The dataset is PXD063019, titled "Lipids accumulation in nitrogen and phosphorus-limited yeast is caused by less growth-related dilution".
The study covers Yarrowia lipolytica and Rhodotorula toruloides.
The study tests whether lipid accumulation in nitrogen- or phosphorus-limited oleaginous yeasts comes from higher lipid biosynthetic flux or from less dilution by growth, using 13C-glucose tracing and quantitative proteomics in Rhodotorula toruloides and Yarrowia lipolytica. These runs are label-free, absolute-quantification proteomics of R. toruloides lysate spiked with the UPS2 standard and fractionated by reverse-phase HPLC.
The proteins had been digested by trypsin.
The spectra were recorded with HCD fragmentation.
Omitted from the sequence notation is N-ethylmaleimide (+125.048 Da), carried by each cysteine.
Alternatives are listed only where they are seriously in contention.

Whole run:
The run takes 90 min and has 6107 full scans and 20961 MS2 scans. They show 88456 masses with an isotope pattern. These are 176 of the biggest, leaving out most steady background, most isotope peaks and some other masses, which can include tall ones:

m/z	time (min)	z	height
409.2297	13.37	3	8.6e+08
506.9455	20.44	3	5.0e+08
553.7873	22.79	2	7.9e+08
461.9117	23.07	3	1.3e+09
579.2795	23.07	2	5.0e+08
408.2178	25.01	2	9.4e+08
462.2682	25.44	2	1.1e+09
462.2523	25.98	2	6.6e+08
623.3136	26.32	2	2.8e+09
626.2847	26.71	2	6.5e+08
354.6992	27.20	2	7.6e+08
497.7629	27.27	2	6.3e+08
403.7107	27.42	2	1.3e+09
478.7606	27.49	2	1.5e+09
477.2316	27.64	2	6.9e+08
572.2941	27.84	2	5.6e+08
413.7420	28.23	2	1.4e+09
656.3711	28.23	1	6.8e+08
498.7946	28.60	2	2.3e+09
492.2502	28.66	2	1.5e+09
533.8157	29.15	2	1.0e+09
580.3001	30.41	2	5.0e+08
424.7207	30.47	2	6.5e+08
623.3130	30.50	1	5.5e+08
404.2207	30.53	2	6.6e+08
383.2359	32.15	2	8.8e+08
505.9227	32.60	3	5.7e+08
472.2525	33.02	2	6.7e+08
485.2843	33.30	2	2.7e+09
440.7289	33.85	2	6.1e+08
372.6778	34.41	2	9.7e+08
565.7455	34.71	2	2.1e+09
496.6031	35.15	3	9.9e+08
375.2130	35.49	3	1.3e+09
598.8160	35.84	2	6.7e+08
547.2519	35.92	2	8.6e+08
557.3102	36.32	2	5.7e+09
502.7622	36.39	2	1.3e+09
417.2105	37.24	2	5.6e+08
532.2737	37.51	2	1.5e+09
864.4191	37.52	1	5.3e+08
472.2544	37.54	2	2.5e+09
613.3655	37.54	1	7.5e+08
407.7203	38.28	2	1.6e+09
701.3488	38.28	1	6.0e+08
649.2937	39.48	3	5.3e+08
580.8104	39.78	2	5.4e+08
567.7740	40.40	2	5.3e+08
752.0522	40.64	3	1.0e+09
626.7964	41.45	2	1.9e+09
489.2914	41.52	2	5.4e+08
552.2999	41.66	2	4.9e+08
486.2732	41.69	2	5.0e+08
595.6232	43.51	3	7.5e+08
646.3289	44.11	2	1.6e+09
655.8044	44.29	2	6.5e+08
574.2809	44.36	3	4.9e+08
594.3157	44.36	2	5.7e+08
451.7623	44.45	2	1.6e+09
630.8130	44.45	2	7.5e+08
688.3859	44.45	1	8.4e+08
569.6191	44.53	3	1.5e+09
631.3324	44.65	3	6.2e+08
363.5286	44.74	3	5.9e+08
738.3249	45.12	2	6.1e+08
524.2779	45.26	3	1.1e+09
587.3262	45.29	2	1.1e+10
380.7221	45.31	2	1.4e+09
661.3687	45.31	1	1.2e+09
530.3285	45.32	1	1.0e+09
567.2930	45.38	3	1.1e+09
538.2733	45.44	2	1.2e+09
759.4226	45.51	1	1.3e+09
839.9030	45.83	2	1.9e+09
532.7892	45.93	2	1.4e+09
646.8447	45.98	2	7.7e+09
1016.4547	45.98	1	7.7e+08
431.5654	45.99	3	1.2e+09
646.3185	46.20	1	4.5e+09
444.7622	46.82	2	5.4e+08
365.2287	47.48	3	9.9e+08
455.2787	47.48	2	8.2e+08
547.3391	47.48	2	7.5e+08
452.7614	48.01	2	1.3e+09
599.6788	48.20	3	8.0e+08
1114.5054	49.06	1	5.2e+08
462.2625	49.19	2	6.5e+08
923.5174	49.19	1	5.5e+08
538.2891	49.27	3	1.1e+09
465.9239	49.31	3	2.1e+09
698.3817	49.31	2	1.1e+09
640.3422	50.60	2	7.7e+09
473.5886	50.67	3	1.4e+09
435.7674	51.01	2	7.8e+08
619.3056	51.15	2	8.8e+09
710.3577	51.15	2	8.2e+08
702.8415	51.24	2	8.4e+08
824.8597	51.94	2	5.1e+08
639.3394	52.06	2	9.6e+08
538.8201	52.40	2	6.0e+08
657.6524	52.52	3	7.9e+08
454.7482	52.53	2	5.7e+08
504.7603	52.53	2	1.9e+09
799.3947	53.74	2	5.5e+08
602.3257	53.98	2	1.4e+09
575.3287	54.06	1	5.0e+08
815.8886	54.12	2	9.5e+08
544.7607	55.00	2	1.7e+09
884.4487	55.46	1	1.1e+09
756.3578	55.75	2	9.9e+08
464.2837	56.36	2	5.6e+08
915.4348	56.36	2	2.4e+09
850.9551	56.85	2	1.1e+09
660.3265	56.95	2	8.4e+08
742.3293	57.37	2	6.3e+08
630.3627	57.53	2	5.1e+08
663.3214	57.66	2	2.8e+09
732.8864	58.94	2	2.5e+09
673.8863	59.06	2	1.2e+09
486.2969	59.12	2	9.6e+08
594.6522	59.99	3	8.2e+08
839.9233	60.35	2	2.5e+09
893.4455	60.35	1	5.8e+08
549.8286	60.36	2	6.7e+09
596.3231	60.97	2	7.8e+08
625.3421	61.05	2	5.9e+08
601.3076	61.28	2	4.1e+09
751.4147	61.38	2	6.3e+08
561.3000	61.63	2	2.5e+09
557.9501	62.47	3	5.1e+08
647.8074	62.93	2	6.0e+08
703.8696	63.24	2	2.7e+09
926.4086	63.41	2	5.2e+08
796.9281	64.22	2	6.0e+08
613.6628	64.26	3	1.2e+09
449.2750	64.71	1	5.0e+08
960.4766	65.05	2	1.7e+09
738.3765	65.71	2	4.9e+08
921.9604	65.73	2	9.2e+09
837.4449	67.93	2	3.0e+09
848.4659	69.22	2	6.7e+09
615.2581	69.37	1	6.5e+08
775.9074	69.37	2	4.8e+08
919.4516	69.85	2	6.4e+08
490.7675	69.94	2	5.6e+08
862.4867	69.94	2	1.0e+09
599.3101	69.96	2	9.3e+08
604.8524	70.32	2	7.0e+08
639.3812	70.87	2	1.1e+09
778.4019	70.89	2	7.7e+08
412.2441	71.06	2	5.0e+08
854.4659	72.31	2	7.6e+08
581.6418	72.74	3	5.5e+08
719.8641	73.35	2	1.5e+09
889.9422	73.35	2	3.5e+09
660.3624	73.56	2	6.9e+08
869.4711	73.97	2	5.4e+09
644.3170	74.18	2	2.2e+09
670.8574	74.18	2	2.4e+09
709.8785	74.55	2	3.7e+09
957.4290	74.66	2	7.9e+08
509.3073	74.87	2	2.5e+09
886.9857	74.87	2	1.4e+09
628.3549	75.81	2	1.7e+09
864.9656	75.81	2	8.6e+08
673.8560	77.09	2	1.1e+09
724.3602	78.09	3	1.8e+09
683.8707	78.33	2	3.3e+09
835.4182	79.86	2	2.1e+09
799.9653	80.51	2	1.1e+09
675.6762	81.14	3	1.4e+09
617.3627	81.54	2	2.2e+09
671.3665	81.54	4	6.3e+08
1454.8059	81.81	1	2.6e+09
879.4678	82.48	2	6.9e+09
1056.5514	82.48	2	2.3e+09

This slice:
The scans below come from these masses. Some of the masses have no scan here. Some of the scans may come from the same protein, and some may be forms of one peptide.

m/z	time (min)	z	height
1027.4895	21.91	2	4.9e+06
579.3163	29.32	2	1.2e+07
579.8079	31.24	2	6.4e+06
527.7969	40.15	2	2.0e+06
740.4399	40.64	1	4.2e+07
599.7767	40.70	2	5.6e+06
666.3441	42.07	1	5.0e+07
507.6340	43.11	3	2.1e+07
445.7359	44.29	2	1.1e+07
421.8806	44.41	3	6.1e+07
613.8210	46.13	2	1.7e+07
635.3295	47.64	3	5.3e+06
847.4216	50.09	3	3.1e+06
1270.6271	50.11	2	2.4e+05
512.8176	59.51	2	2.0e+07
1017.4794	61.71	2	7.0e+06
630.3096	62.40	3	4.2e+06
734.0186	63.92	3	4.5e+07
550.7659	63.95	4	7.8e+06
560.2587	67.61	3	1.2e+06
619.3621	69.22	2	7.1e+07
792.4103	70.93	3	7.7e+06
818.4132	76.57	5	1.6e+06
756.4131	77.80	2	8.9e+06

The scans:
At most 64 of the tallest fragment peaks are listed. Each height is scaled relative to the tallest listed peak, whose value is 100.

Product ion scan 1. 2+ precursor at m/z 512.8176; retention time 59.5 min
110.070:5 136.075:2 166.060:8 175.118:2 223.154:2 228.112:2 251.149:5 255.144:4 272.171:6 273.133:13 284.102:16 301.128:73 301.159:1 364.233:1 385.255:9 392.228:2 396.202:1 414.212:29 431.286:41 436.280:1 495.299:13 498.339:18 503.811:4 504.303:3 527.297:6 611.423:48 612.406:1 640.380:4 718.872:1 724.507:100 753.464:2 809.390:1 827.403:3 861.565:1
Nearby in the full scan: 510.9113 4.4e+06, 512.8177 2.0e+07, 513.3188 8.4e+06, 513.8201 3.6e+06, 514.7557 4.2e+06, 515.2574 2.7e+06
Suggested sequence: YHLLILPR
Estimated confidence: firm, 99%
Annotation:
imm. H: 110.070
imm. Y: 136.075
y1: 175.118
internal HL-CO: 223.154
internal HL: 251.149
y2-NH3: 255.144
y2: 272.171
a2: 273.133
b2: 301.128
internal HLL: 364.233
y3: 385.255
b3-H2O: 396.202
b3: 414.212
y7 2+: 431.286
y4: 498.339
p-H2O 2+: 503.811
p-NH3 2+: 504.303
b4: 527.297
y5: 611.423
b5: 640.380
y6: 724.507
b6: 753.464
y7: 861.565

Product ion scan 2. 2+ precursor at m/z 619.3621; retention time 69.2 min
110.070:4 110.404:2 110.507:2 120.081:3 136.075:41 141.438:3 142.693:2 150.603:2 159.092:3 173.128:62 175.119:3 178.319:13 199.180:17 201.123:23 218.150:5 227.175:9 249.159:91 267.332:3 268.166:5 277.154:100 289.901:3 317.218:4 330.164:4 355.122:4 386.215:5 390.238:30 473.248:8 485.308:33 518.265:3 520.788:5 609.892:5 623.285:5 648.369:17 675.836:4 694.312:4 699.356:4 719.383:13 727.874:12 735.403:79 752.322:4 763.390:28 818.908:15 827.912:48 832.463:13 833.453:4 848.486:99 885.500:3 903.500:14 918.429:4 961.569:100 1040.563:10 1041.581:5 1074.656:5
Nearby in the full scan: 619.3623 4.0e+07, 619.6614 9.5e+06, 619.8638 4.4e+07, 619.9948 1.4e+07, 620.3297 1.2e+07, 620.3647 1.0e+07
Suggested sequence: YLILSYPAVAK
Estimated confidence: firm, 99%
Annotation:
imm. Y: 136.075
internal LI-CO: 199.180
y2-NH3: 201.123
y2: 218.150
internal LI: 227.175
a2: 249.159
internal PAV: 268.166
b2: 277.154
y3: 317.218
b3: 390.238
y5: 485.308
y6: 648.369
y7: 735.403
b7-H2O: 832.463
y8: 848.486
b8-H2O: 903.500
y9: 961.569
y10: 1074.656

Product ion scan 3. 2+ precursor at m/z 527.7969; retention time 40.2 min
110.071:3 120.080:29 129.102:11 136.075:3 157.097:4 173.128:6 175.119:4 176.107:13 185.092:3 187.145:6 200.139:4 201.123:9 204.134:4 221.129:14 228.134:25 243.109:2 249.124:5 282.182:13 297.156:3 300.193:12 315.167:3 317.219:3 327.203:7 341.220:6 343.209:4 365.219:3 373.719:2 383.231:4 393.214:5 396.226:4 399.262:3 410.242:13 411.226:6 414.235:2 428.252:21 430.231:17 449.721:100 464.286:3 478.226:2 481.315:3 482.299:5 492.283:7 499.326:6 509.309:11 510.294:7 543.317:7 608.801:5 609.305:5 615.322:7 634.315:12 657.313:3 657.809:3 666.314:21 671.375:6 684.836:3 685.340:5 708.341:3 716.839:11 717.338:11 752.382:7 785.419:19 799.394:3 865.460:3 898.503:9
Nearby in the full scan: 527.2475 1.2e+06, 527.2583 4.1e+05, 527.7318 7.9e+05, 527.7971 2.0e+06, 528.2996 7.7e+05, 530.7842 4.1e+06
Suggested sequence: GVINQLPEGK
Estimated confidence: firm, 99%
Annotation:
a2: 129.102
b2: 157.097
y2: 204.134
y3-H2O: 315.167
y7 2+: 393.214
y4: 430.231
y5: 543.317
y6: 671.375
y7: 785.419
y8: 898.503

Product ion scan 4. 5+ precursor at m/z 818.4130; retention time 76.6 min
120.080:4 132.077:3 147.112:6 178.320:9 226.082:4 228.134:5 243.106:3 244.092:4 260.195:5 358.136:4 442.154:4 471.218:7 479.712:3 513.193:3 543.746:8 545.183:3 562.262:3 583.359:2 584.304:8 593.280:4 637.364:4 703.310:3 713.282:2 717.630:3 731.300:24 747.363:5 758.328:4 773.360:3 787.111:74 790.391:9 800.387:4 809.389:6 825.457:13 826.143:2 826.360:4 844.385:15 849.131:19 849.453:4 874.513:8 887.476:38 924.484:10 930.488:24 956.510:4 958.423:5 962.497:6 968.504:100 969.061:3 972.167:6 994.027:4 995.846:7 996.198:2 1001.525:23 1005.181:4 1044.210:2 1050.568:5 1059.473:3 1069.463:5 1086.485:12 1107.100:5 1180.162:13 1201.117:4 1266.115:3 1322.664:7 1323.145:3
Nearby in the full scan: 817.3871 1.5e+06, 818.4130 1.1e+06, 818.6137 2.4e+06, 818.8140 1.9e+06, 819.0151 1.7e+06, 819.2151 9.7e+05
Suggested sequence: APGGDDAFLNQVNEDADPSQLADARHLVIRGENASAILK
Estimated confidence: good, 90%
Annotation:
imm. F: 120.080
y1: 147.112
internal NE-H2O: 226.082
internal LN: 228.134
internal NQ: 243.106
internal NE: 244.092
y2: 260.195
internal PGGDD: 442.154
internal QVNE: 471.218
b6: 513.193
b8-H2O: 713.282
b8: 731.300
y22 3+: 787.111
y23 3+: 825.457
b9: 844.385
y24 3+: 849.131
y16 2+: 874.513
y25 3+: 887.476
y26 3+: 930.488
b10: 958.423
y27 3+: 968.504
y28 3+: 1001.525
y29 3+: 1044.210
b11-NH3: 1069.463
b11: 1086.485
y22 2+: 1180.162

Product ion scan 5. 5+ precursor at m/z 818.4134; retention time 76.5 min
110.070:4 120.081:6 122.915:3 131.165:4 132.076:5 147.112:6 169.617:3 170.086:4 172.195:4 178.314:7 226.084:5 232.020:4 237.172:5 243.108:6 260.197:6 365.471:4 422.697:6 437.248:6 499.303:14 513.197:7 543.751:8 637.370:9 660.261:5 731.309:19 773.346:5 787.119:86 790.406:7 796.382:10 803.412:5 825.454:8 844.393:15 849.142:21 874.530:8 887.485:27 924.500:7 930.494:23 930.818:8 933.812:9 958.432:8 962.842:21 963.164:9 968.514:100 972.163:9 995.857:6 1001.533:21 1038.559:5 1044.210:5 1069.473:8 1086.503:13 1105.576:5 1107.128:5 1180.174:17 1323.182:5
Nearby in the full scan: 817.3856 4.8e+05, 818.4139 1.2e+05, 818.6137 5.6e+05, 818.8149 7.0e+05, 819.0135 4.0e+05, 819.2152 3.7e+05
Same precursor as scan 4 and at about the same time. Shared peaks include scan 4's y22 3+, y23 3+, y24 3+, y25 3+, y26 3+, y27 3+, y28 3+ and y29 3+.
Suggested sequence: APGGDDAFLNQVNEDADPSQLADARHLVIRGENASAILK
Estimated confidence: good, 90%
Annotation:
imm. H: 110.070
imm. F: 120.081
y1: 147.112
y2: 260.197
b6: 513.197
b8: 731.309
y22 3+: 787.119
y23 3+: 825.454
b9: 844.393
y24 3+: 849.142
y16 2+: 874.530
y25 3+: 887.485
y26 3+: 930.494
b10: 958.432
y27 3+: 968.514
y28 3+: 1001.533
y29 3+: 1044.210
b11-NH3: 1069.473
b11: 1086.503
y22 2+: 1180.174

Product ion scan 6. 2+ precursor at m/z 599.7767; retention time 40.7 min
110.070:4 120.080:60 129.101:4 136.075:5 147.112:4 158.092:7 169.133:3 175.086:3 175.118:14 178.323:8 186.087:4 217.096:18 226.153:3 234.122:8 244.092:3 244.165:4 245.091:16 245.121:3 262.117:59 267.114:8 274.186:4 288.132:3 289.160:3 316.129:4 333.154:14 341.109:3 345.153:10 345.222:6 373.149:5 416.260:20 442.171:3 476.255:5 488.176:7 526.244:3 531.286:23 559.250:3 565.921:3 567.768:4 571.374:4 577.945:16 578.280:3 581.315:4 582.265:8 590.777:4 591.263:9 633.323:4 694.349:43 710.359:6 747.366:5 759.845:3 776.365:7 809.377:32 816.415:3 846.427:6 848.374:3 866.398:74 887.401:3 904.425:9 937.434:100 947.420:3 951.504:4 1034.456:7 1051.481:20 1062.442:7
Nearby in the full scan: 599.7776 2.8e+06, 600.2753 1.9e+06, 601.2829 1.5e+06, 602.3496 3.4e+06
Suggested sequence: FNAGDYDAAVR
Estimated confidence: firm, 99%
Annotation:
imm. F: 120.080
imm. Y: 136.075
y1-NH3: 158.092
y1: 175.118
internal NA: 186.087
a2: 234.122
internal AGD: 244.092
b2-NH3: 245.091
b2: 262.117
y2: 274.186
b3-NH3: 316.129
b3: 333.154
y3: 345.222
b4-NH3: 373.149
y4: 416.260
b5-NH3: 488.176
y10 2+: 526.244
y5: 531.286
p-NH3 2+: 591.263
y6: 694.349
y7: 809.377
y8: 866.398
y9: 937.434
y10-NH3: 1034.456
y10: 1051.481

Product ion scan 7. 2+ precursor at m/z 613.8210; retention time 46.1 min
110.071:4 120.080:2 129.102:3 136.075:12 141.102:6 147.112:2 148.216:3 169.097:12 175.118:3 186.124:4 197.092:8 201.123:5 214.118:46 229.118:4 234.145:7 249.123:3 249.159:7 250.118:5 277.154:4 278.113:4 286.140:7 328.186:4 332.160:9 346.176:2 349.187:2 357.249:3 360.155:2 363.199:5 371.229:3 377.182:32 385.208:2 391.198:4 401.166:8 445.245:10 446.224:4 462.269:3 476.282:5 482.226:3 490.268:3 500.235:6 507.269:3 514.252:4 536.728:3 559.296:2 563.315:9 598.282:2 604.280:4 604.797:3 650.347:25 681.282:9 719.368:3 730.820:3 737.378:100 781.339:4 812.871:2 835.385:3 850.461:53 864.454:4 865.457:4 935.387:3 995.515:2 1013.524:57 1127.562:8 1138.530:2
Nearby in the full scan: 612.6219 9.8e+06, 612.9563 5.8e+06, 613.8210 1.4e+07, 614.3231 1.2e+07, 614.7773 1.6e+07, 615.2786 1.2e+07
Suggested sequence: VNYLSSSLSTR
Estimated confidence: firm, 99%
Annotation:
imm. Y: 136.075
y1: 175.118
a2: 186.124
b2-NH3: 197.092
internal LS: 201.123
b2: 214.118
internal YL-CO: 249.159
internal NY-CO: 250.118
internal YL: 277.154
internal NY: 278.113
y3-NH3: 346.176
a3: 349.187
b3-NH3: 360.155
y3: 363.199
b3: 377.182
internal NYL: 391.198
a4: 462.269
y4: 476.282
b4: 490.268
y9 2+: 507.269
y5: 563.315
y6: 650.347
y7-H2O: 719.368
y7: 737.378
y8: 850.461
y9-H2O: 995.515
y9: 1013.524
y10: 1127.562

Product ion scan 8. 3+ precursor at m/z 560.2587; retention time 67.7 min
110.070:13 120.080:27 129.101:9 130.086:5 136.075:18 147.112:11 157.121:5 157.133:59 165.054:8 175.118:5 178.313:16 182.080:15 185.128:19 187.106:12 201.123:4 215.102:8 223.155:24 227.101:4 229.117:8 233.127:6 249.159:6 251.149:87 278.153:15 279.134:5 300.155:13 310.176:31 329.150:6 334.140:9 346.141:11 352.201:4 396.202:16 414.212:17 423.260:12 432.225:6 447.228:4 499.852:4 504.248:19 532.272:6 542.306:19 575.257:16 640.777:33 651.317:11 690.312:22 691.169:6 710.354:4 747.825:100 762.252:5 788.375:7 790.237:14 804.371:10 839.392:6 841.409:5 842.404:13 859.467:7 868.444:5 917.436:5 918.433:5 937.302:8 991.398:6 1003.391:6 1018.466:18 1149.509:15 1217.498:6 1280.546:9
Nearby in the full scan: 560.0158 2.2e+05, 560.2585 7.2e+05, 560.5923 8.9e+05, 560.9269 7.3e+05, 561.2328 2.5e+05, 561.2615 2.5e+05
Suggested sequence: ALDVMMTEHFPEMK
Estimated confidence: firm, 99%
Annotation:
imm. H: 110.070
imm. F: 120.080
y1-H2O: 129.101
y1-NH3: 130.086
y1: 147.112
a2: 157.133
b2: 185.128
internal DV-CO: 187.106
internal LD-CO: 201.123
internal DV: 215.102
internal PE: 227.101
internal LD: 229.117
y2: 278.153
b3: 300.155
internal DVM: 346.141
y4: 504.248
y9 2+: 575.257
y10 2+: 640.777
y5: 651.317
y11 2+: 690.312
y12 2+: 747.825
y6: 788.375
y13 2+: 804.371
y8: 1018.466
y9: 1149.509
y10: 1280.546

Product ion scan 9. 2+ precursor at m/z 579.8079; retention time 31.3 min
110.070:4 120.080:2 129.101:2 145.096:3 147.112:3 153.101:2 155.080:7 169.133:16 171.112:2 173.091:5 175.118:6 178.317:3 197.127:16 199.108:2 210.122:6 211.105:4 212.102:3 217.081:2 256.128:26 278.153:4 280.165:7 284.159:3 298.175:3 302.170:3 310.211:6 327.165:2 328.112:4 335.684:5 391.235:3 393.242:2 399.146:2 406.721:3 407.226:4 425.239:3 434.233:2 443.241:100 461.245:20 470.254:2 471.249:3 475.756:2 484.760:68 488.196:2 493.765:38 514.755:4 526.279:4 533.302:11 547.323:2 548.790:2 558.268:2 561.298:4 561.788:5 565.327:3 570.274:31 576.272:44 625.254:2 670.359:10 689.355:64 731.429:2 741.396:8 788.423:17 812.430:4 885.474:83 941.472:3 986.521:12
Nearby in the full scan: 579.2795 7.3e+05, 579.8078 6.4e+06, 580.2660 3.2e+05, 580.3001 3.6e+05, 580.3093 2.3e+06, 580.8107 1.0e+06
Suggested sequence: ATTPVLN(+0.98)GTQR
Estimated confidence: firm, 99%
Annotation:
a2: 145.096
b2-H2O: 155.080
internal PV-CO: 169.133
internal TP-CO: 171.112
b2: 173.091
y1: 175.118
internal PV: 197.127
internal TP: 199.108
b3-H2O: 256.128
internal TPV-H2O: 280.165
internal TPV: 298.175
internal PVL: 310.211
internal PVLN(+0.98): 425.239
y8-H2O 2+: 434.233
y8 2+: 443.241
y4: 461.245
b5: 470.254
y9-H2O 2+: 484.760
y9 2+: 493.765
b6-H2O: 565.327
y5: 576.272
y6: 689.355
y7: 788.423
y8: 885.474
y9: 986.521

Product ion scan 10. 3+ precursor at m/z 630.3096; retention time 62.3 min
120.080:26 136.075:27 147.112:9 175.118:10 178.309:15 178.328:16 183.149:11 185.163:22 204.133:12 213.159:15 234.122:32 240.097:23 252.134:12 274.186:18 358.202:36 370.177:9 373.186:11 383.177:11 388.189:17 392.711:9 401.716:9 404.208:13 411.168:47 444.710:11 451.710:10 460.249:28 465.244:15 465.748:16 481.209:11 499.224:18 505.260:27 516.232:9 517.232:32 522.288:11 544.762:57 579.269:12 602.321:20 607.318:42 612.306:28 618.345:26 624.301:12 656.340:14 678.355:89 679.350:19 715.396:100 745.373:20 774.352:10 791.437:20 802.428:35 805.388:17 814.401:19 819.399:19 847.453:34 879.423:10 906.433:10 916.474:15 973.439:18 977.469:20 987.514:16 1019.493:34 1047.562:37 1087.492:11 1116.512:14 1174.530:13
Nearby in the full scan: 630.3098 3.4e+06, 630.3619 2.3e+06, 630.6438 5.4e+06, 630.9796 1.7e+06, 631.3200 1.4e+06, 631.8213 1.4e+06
Suggested sequence: NFDHLFQANSPLTAEGK
Estimated confidence: firm, 99%
Annotation:
imm. F: 120.080
y1: 147.112
y2: 204.133
a2: 234.122
y7 2+: 358.202
y8-H2O 2+: 392.711
y8 2+: 401.716
y4: 404.208
b7 2+: 451.710
y5: 505.260
y6: 618.345
p-H2O 3+: 624.301
y13-H2O 2+: 679.350
y7: 715.396
b6: 774.352
y8: 802.428
y15-H2O 2+: 805.388
y15 2+: 814.401
y16-NH3 2+: 879.423
y9: 916.474
b8: 973.439
y10: 987.514
b9: 1087.492
b10: 1174.530

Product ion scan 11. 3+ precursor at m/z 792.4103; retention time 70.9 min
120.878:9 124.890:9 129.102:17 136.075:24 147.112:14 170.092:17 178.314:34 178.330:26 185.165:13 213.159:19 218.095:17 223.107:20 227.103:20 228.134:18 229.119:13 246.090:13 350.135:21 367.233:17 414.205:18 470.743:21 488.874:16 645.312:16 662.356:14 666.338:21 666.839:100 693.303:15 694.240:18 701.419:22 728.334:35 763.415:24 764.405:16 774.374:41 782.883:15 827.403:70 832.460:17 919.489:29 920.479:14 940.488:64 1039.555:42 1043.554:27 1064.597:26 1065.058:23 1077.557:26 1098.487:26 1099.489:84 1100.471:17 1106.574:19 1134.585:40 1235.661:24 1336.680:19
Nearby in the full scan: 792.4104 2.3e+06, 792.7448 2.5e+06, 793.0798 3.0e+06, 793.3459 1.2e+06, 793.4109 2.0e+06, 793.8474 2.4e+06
Suggested sequence: RGAEQADVIVTTGGTSMGVGDLLK
Estimated confidence: good, 90%
Annotation:
y1-H2O: 129.102
y1: 147.112
b4: 414.205
b9 2+: 470.743
y7: 701.419
b7: 728.334
b8: 827.403
y8: 832.460
y9: 919.489
b9: 940.488
b10: 1039.555
y11: 1077.557
y12: 1134.585
y14: 1336.680

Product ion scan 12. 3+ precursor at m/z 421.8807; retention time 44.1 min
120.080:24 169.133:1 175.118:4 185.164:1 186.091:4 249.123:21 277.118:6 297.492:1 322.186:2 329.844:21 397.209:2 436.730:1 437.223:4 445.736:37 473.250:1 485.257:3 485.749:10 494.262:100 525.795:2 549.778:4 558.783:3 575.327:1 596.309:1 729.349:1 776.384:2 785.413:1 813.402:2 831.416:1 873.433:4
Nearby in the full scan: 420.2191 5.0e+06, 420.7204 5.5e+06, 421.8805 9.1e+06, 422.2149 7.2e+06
Suggested sequence: FEPPSRPFMR
Estimated confidence: firm, 99%
Annotation:
imm. F: 120.080
y1: 175.118
a2: 249.123
b2: 277.118
y7 3+: 297.492
y8 3+: 329.844
y6 2+: 397.209
y7-H2O 2+: 436.730
y7-NH3 2+: 437.223
y7 2+: 445.736
y8-H2O 2+: 485.257
y8-NH3 2+: 485.749
y8 2+: 494.262
y9-H2O 2+: 549.778
y9 2+: 558.783
y6-NH3: 776.384
y7-NH3: 873.433

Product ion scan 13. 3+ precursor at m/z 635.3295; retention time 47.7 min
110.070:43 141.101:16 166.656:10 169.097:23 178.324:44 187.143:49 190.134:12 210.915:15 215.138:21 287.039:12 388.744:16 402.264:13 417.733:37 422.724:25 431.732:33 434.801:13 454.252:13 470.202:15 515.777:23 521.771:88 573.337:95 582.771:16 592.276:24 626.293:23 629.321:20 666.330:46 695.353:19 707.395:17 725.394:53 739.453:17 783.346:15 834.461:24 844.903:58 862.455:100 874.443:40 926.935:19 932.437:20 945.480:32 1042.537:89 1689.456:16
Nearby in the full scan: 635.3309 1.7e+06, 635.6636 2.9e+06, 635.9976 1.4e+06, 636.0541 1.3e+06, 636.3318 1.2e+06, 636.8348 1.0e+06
Suggested sequence: SRVPTPSHPAWDPTSLR
Estimated confidence: good, 90%
Annotation:
imm. H: 110.070
internal PA-CO: 141.101
internal PA: 169.097
b8-H2O 2+: 422.724
b8 2+: 431.732
internal PAWD: 470.202
b10 2+: 515.777
y9 2+: 521.771
y5: 573.337
b12 2+: 666.330
b7: 725.394
a8: 834.461
b8: 862.455
y7: 874.443
y8: 945.480
y9: 1042.537

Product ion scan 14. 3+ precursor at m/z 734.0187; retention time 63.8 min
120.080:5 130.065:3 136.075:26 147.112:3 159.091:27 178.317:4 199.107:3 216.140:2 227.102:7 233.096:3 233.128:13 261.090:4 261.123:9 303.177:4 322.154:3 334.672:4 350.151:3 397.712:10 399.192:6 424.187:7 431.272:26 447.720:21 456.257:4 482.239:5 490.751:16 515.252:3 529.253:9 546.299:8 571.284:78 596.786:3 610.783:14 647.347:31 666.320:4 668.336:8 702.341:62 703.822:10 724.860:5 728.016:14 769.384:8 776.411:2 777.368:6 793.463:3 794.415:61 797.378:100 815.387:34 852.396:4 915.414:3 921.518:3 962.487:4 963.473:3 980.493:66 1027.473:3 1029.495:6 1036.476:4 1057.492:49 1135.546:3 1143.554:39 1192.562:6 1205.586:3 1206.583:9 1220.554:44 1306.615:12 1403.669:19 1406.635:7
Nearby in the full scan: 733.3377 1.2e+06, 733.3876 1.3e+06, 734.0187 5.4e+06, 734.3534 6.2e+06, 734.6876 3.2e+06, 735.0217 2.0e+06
Suggested sequence: REGIDPEPYYWFTDQRK
Estimated confidence: firm, 99%
Annotation:
imm. F: 120.080
imm. Y: 136.075
y1: 147.112
imm. W: 159.091
internal PE-CO: 199.107
y3 2+: 216.140
internal PE: 227.102
internal PY-CO: 233.128
internal PY: 261.123
internal YW-CO: 322.154
b6 2+: 334.672
internal YW: 350.151
y6 2+: 397.712
b7 2+: 399.192
internal PYY: 424.187
y3: 431.272
b8 2+: 447.720
b4: 456.257
y7-NH3 2+: 482.239
y7 2+: 490.751
b9 2+: 529.253
y4: 546.299
b5: 571.284
b10 2+: 610.783
y5: 647.347
b6: 668.336
y10 2+: 702.341
b11 2+: 703.822
p-H2O 3+: 728.016
a7: 769.384
y6-H2O: 776.411
y6: 794.415
b7: 797.378
y12 2+: 815.387
y7-H2O: 962.487
y7-NH3: 963.473
y7: 980.493
b16 2+: 1027.473
a9: 1029.495
b9: 1057.492
y8: 1143.554
a10: 1192.562
b10: 1220.554
y9: 1306.615
y10: 1403.669
b11: 1406.635

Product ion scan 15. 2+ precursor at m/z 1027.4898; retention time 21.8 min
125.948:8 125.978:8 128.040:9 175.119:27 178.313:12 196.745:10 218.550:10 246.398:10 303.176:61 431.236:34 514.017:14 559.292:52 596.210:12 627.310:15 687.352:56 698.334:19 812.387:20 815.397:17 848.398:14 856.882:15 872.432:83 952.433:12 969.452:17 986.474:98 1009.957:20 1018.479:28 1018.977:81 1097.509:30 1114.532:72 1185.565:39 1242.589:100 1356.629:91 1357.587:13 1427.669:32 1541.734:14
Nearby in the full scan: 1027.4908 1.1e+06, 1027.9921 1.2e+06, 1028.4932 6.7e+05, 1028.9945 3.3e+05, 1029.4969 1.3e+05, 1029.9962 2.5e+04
Suggested sequence: LLDGGGNANGAQNGQQQQGAR
Estimated confidence: firm, 99%
Annotation:
y1: 175.119
y3: 303.176
y4: 431.236
y5: 559.292
b7: 627.310
y6: 687.352
b9: 812.387
y18 2+: 856.882
y8: 872.432
y9-NH3: 969.452
y9: 986.474
p-H2O 2+: 1018.479
p-NH3 2+: 1018.977
y10-NH3: 1097.509
y10: 1114.532
y11: 1185.565
y12: 1242.589
y13: 1356.629
y14: 1427.669

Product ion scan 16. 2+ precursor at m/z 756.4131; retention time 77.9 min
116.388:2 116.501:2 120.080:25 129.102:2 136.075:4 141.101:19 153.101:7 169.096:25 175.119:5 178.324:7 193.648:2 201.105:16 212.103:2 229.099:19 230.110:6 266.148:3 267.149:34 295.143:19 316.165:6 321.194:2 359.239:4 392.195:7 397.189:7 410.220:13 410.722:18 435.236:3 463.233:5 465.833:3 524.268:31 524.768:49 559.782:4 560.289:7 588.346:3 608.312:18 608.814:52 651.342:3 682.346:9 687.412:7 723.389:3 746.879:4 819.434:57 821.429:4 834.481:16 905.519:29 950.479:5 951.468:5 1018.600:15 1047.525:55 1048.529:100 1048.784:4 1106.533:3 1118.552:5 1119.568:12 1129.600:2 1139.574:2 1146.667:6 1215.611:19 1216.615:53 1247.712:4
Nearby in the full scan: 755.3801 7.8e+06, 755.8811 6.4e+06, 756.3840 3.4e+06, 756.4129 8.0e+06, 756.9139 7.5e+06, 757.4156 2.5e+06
Suggested sequence: YTTQLAFVNSLVR
Estimated confidence: good, 90%
Annotation:
imm. F: 120.080
imm. Y: 136.075
y1: 175.119
y5: 588.346
y6: 687.412
y7: 834.481
y8: 905.519
y9: 1018.600
y10: 1146.667
y11: 1247.712
Probable co-eluting peptide: FFPAPMPAYEALR [z=2] - b2 295.143, y3 359.239, b3 392.195, b4 463.233, b5 560.289, y5 651.342, y7 819.434, y8 950.479, y9 1047.525, y11 1215.611

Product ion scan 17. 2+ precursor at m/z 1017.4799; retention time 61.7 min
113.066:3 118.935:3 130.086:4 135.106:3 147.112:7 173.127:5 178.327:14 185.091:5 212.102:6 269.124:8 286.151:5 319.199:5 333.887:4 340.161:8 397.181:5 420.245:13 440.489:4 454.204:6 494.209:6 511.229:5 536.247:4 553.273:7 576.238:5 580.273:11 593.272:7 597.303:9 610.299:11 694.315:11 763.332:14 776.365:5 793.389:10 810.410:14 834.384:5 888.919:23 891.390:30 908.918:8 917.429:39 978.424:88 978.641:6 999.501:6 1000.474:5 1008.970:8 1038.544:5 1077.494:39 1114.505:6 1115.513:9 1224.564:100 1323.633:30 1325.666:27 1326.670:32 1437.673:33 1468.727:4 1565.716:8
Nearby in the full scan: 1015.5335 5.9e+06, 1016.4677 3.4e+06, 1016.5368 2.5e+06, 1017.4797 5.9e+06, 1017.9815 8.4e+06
Suggested sequence: SLGPNQNVFVSGACDTTAK
Estimated confidence: firm, 99%
Annotation:
y1-NH3: 130.086
y1: 147.112
a2: 173.127
internal PN: 212.102
internal GPN: 269.124
y3: 319.199
internal PNQ: 340.161
y4: 420.245
internal PNQN: 454.204
internal PNQNV: 553.273
b6-NH3: 580.273
b6: 597.303
b7-NH3: 694.315
y6: 763.332
b8-NH3: 793.389
b8: 810.410
y16 2+: 888.919
y8: 891.390
y17-NH3 2+: 908.918
y17 2+: 917.429
y9: 978.424
p-NH3 2+: 1008.970
b10-H2O: 1038.544
y10: 1077.494
y11: 1224.564
y12: 1323.633
y13: 1437.673

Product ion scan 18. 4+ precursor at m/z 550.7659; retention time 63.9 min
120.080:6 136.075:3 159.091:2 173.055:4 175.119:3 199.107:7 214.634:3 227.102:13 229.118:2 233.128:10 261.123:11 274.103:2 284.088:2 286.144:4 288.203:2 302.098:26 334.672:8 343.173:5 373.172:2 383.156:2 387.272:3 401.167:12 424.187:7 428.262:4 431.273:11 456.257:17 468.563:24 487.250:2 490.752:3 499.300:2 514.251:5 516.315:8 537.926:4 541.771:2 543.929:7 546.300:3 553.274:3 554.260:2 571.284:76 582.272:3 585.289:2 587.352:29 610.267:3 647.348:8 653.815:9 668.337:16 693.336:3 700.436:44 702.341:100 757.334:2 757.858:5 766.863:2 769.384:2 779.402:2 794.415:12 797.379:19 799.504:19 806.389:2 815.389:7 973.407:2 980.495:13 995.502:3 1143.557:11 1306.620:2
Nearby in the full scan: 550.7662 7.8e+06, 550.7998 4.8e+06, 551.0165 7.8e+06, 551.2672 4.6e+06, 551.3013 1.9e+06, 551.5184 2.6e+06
The same neutral mass as scan 14, at another charge and at about the same time. Recurring here: that scan's y5, y6, y7, y7 2+, y8, y9, y10 2+ and y12 2+.
Suggested sequence: REGIDPEPYYWFTDQRK
Estimated confidence: firm, 99%
Annotation:
imm. F: 120.080
imm. Y: 136.075
imm. W: 159.091
internal PE-CO: 199.107
internal PE: 227.102
internal ID: 229.118
internal PY-CO: 233.128
internal PY: 261.123
b5 2+: 286.144
b6 2+: 334.672
b3: 343.173
internal PYY: 424.187
a4: 428.262
y3: 431.273
b4: 456.257
y10 3+: 468.563
y7 2+: 490.752
y12 3+: 543.929
y4: 546.300
b5-H2O: 553.274
b5-NH3: 554.260
b5: 571.284
y13 3+: 582.272
internal PYYW: 610.267
y5: 647.348
y9 2+: 653.815
b6: 668.337
y10-H2O 2+: 693.336
y10 2+: 702.341
internal PYYWF: 757.334
y11-H2O 2+: 757.858
y11 2+: 766.863
a7: 769.384
y6: 794.415
b7: 797.379
y12-H2O 2+: 806.389
y12 2+: 815.389
y7: 980.495
y8: 1143.557
y9: 1306.620
Probable co-eluting peptide: DGEVLAEVIR [z=2] - b2 173.055, y1 175.119, y2 288.203, b3 302.098, y3 387.272, b4 401.167, b5 514.251, y4 516.315, b6 585.289, y5 587.352, y6 700.436, y7 799.504

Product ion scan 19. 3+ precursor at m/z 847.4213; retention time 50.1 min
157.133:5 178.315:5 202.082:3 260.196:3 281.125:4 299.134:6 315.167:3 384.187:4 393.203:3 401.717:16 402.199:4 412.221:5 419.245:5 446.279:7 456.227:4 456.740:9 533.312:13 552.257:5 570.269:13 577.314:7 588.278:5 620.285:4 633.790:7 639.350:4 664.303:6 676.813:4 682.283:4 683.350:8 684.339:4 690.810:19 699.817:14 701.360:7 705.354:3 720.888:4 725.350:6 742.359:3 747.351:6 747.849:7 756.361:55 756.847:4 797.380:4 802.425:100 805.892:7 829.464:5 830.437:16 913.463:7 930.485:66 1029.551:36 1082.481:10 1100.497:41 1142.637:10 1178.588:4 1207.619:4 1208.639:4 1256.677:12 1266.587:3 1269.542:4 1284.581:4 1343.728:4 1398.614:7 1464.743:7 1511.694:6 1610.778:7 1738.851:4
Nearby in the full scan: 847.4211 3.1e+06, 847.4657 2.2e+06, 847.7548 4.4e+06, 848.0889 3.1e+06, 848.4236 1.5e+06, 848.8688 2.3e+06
Suggested sequence: ALSASSAHSSSNPSNLVQPQGTLMR
Estimated confidence: good, 90%
Annotation:
a2: 157.133
internal SN: 202.082
internal SNP-H2O: 281.125
internal SNP: 299.134
internal SNL: 315.167
internal PQGT: 384.187
y7-NH3 2+: 393.203
y7 2+: 401.717
b5-H2O: 412.221
y3: 419.245
y8-H2O 2+: 456.740
y5: 577.314
b14-H2O 2+: 633.790
internal PSNLVQ: 639.350
b15-H2O 2+: 690.810
b15 2+: 699.817
y13 2+: 720.888
b16-H2O 2+: 747.351
b16-NH3 2+: 747.849
b16 2+: 756.361
b17-NH3 2+: 797.380
y7: 802.425
b17 2+: 805.892
y8-NH3: 913.463
y8: 930.485
y9: 1029.551
b12-H2O: 1082.481
b12: 1100.497
y10: 1142.637
y11: 1256.677
b14-H2O: 1266.587
b14: 1284.581
b15: 1398.614
b17: 1610.778
b18: 1738.851

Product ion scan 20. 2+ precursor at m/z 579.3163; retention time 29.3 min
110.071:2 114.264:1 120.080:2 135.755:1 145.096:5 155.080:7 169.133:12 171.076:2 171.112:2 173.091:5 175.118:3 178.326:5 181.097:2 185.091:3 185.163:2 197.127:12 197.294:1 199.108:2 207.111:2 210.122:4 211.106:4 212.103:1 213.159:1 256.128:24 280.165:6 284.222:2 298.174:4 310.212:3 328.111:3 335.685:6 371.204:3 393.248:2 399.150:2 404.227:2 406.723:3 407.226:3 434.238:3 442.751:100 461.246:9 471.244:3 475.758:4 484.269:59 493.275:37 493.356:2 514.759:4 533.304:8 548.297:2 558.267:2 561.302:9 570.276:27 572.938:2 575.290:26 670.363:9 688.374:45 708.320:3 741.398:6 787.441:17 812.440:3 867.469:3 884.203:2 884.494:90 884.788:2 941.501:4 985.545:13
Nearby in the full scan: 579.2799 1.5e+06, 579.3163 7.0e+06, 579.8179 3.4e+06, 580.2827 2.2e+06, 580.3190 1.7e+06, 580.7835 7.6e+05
Relative to scan 9, this peptide measures about 0.98 Da lighter. Shared peaks include that scan's b2, y1 and y4. Shifted by that mass, divided by the ion's charge: scan 9's y5 to 575.290, y6 to 688.374, y7 to 787.441, y8 to 884.494, y8 2+ to 442.751.
Suggested sequence: ATTPVLNGTQR
Estimated confidence: firm, 99%
Annotation:
a2: 145.096
b2-H2O: 155.080
internal PV-CO: 169.133
internal TP-CO: 171.112
b2: 173.091
y1: 175.118
internal TP-H2O: 181.097
internal VL-CO: 185.163
internal PV: 197.127
internal TP: 199.108
internal VL: 213.159
b3-H2O: 256.128
internal TPV-H2O: 280.165
internal TPV: 298.174
internal PVL: 310.212
y6-H2O 2+: 335.685
y3: 404.227
y8-NH3 2+: 434.238
y8 2+: 442.751
y4: 461.246
y9-H2O 2+: 484.269
y9 2+: 493.275
y5-NH3: 558.267
y5: 575.290
y6-H2O: 670.363
y6: 688.374
y7: 787.441
y8-NH3: 867.469
y8: 884.494
y9: 985.545

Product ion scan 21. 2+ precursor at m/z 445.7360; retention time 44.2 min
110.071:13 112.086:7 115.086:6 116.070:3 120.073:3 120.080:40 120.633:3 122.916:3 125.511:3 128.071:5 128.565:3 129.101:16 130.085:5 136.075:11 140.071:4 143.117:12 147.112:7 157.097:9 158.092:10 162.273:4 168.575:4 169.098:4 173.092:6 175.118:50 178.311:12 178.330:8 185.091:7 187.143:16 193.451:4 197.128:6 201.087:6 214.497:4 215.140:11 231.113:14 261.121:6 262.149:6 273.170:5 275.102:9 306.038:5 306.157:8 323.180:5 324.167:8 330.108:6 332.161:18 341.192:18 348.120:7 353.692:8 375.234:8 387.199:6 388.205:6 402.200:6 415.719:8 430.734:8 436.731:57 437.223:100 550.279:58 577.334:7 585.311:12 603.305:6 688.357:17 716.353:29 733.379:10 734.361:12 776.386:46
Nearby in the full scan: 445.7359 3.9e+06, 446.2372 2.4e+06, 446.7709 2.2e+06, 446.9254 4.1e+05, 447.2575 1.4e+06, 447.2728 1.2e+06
Suggested sequence: PSRPFMR
Estimated confidence: fair, 70%
Annotation:
imm. R-NH3: 112.086
imm. F: 120.080
a2: 157.097
y1-NH3: 158.092
y1: 175.118
b2: 185.091
y2: 306.157
b3-H2O: 323.180
b3-NH3: 324.167
b3: 341.192
y5 2+: 353.692
y6-H2O 2+: 388.205
p-H2O 2+: 436.731
p-NH3 2+: 437.223
y4: 550.279
b5: 585.311
a6: 688.357
b6: 716.353
y6-NH3: 776.386

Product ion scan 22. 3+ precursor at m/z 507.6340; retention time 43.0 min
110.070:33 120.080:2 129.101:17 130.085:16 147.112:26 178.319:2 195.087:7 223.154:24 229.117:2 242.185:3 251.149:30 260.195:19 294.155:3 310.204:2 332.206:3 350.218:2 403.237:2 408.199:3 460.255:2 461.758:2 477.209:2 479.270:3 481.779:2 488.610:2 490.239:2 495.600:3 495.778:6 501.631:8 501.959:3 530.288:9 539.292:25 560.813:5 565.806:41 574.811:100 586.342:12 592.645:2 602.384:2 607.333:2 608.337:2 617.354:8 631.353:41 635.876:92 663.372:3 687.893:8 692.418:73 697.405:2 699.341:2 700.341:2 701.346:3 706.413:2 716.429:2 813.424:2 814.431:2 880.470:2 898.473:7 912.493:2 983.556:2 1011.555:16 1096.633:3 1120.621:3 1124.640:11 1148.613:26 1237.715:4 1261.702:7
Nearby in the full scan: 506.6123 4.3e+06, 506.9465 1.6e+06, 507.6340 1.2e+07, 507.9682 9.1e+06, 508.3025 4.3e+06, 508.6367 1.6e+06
Suggested sequence: HLVIRGENASAILK
Estimated confidence: firm, 99%
Annotation:
imm. H: 110.070
y1-H2O: 129.101
y1-NH3: 130.085
y1: 147.112
a2: 223.154
y2-H2O: 242.185
b2: 251.149
y2: 260.195
b5 2+: 310.204
b3-H2O: 332.206
b3: 350.218
b7 2+: 403.237
b8 2+: 460.255
b9 2+: 495.778
p-H2O 3+: 501.631
p-NH3 3+: 501.959
b10-H2O 2+: 530.288
b10 2+: 539.292
b11-H2O 2+: 565.806
b11 2+: 574.811
y11 2+: 586.342
y6: 602.384
b12 2+: 631.353
y12 2+: 635.876
b13 2+: 687.893
y13 2+: 692.418
y7: 716.429
a11: 1120.621
b11: 1148.613
b12: 1261.702

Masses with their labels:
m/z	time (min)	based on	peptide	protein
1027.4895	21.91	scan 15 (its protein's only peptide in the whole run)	LLDGGGNANGAQNGQQQQGAR	Serine/threonine-protein kinase CBK1 (A0A2T0A0Q5) (rests on one peptide)
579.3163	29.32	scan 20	ATTPVLNGTQR	3-hydroxy-3-methylglutaryl coenzyme A reductase (A0A2T0A2L5)
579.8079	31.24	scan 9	ATTPVLN(+0.98)GTQR	3-hydroxy-3-methylglutaryl coenzyme A reductase (A0A2T0A2L5)
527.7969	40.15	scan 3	GVINQLPEGK	Molybdopterin biosynthesis protein MoeA (A0A511KFG9)
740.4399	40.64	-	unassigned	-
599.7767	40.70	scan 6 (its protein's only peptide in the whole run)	FNAGDYDAAVR	Alpha-1,4 glucan phosphorylase (A0A0K3CEU2) (rests on one peptide)
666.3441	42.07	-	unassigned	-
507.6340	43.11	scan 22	HLVIRGENASAILK	Molybdopterin biosynthesis protein MoeA (A0A511KFG9)
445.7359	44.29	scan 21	PSRPFMR (uncertain)	Molybdopterin biosynthesis protein MoeA (A0A511KFG9), if the peptide is right
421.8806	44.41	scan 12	FEPPSRPFMR	Molybdopterin biosynthesis protein MoeA (A0A511KFG9)
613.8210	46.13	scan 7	VNYLSSSLSTR	Uncharacterized protein (A0A2T0AHA1)
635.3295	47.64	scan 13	SRVPTPSHPAWDPTSLR	HIT-like domain-containing protein (A0A2T0A033)
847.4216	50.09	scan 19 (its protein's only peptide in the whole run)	ALSASSAHSSSNPSNLVQPQGTLMR	BY PROTMAP: gi|342321216|gb|EGU13151.1| Peroxin Pex14/17-Penicillium chrysogenum [Rhodotorula glutinis ATCC 204091] (A0A0K3CK35) (rests on one peptide)
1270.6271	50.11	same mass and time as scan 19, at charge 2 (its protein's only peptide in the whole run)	ALSASSAHSSSNPSNLVQPQGTLMR	BY PROTMAP: gi|342321216|gb|EGU13151.1| Peroxin Pex14/17-Penicillium chrysogenum [Rhodotorula glutinis ATCC 204091] (A0A0K3CK35) (rests on one peptide)
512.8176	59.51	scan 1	YHLLILPR	HIT-like domain-containing protein (A0A2T0A033)
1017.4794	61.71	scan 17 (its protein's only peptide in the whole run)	SLGPNQNVFVSGACDTTAK	Heterotrimeric G-protein beta subunit (G-beta, Gpb) (A0A2T0AB34) (rests on one peptide)
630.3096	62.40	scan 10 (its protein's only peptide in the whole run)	NFDHLFQANSPLTAEGK	Mitochondrial import inner membrane translocase subunit TIM16 (A0A061B5T8) (rests on one peptide)
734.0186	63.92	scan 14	REGIDPEPYYWFTDQRK	Molybdopterin biosynthesis protein MoeA (A0A511KFG9)
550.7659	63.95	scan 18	REGIDPEPYYWFTDQRK	Molybdopterin biosynthesis protein MoeA (A0A511KFG9)
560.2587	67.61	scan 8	ALDVMMTEHFPEMK	3-hydroxy-3-methylglutaryl coenzyme A reductase (A0A2T0A2L5)
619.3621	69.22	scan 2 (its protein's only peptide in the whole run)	YLILSYPAVAK	BY PROTMAP: gi|472587306|gb|EMS24805.1| DUF625 domain protein [Rhodosporidium toruloides NP11] gi|647401233|emb|CDR47330.1| RHTO0S14e02234g1_1 [Rhodosporidium toruloides] (A0A0K3C9I4) (rests on one peptide)
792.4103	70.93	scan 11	RGAEQADVIVTTGGTSMGVGDLLK	Molybdopterin biosynthesis protein MoeA (A0A511KFG9)
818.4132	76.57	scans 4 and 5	APGGDDAFLNQVNEDADPSQLADARHLVIRGENASAILK	Molybdopterin biosynthesis protein MoeA (A0A511KFG9)
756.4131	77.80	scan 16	YTTQLAFVNSLVR	Uncharacterized protein (A0A2T0AHA1)

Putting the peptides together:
- Scans 1 and 13: 2 peptides of HIT-like domain-containing protein (AAT19DRAFT_10224, A0A2T0A033). These scans cover residues 32-48 and 109-116 of its 295 residues.
- Scans 3, 4, 5, 11, 12, 14, 18 and 22: 6 peptides of Molybdopterin biosynthesis protein MoeA (Rt10032_c06g2693, A0A511KFG9). These scans cover residues 212-221, 240-278, 416-425, 530-546 and 1094-1117 of its 1280 residues. Scan 21 may belong here too.
- Scans 7 and 16: 2 peptides of Uncharacterized protein (AAT19DRAFT_8469, A0A2T0AHA1). These scans cover residues 337-347 and 367-379 of its 946 residues.
- Scans 8, 9 and 20: 2 peptides of 3-hydroxy-3-methylglutaryl coenzyme A reductase (AAT19DRAFT_9574, A0A2T0A2L5). These scans cover residues 1071-1084 and 1292-1302 of its 1313 residues.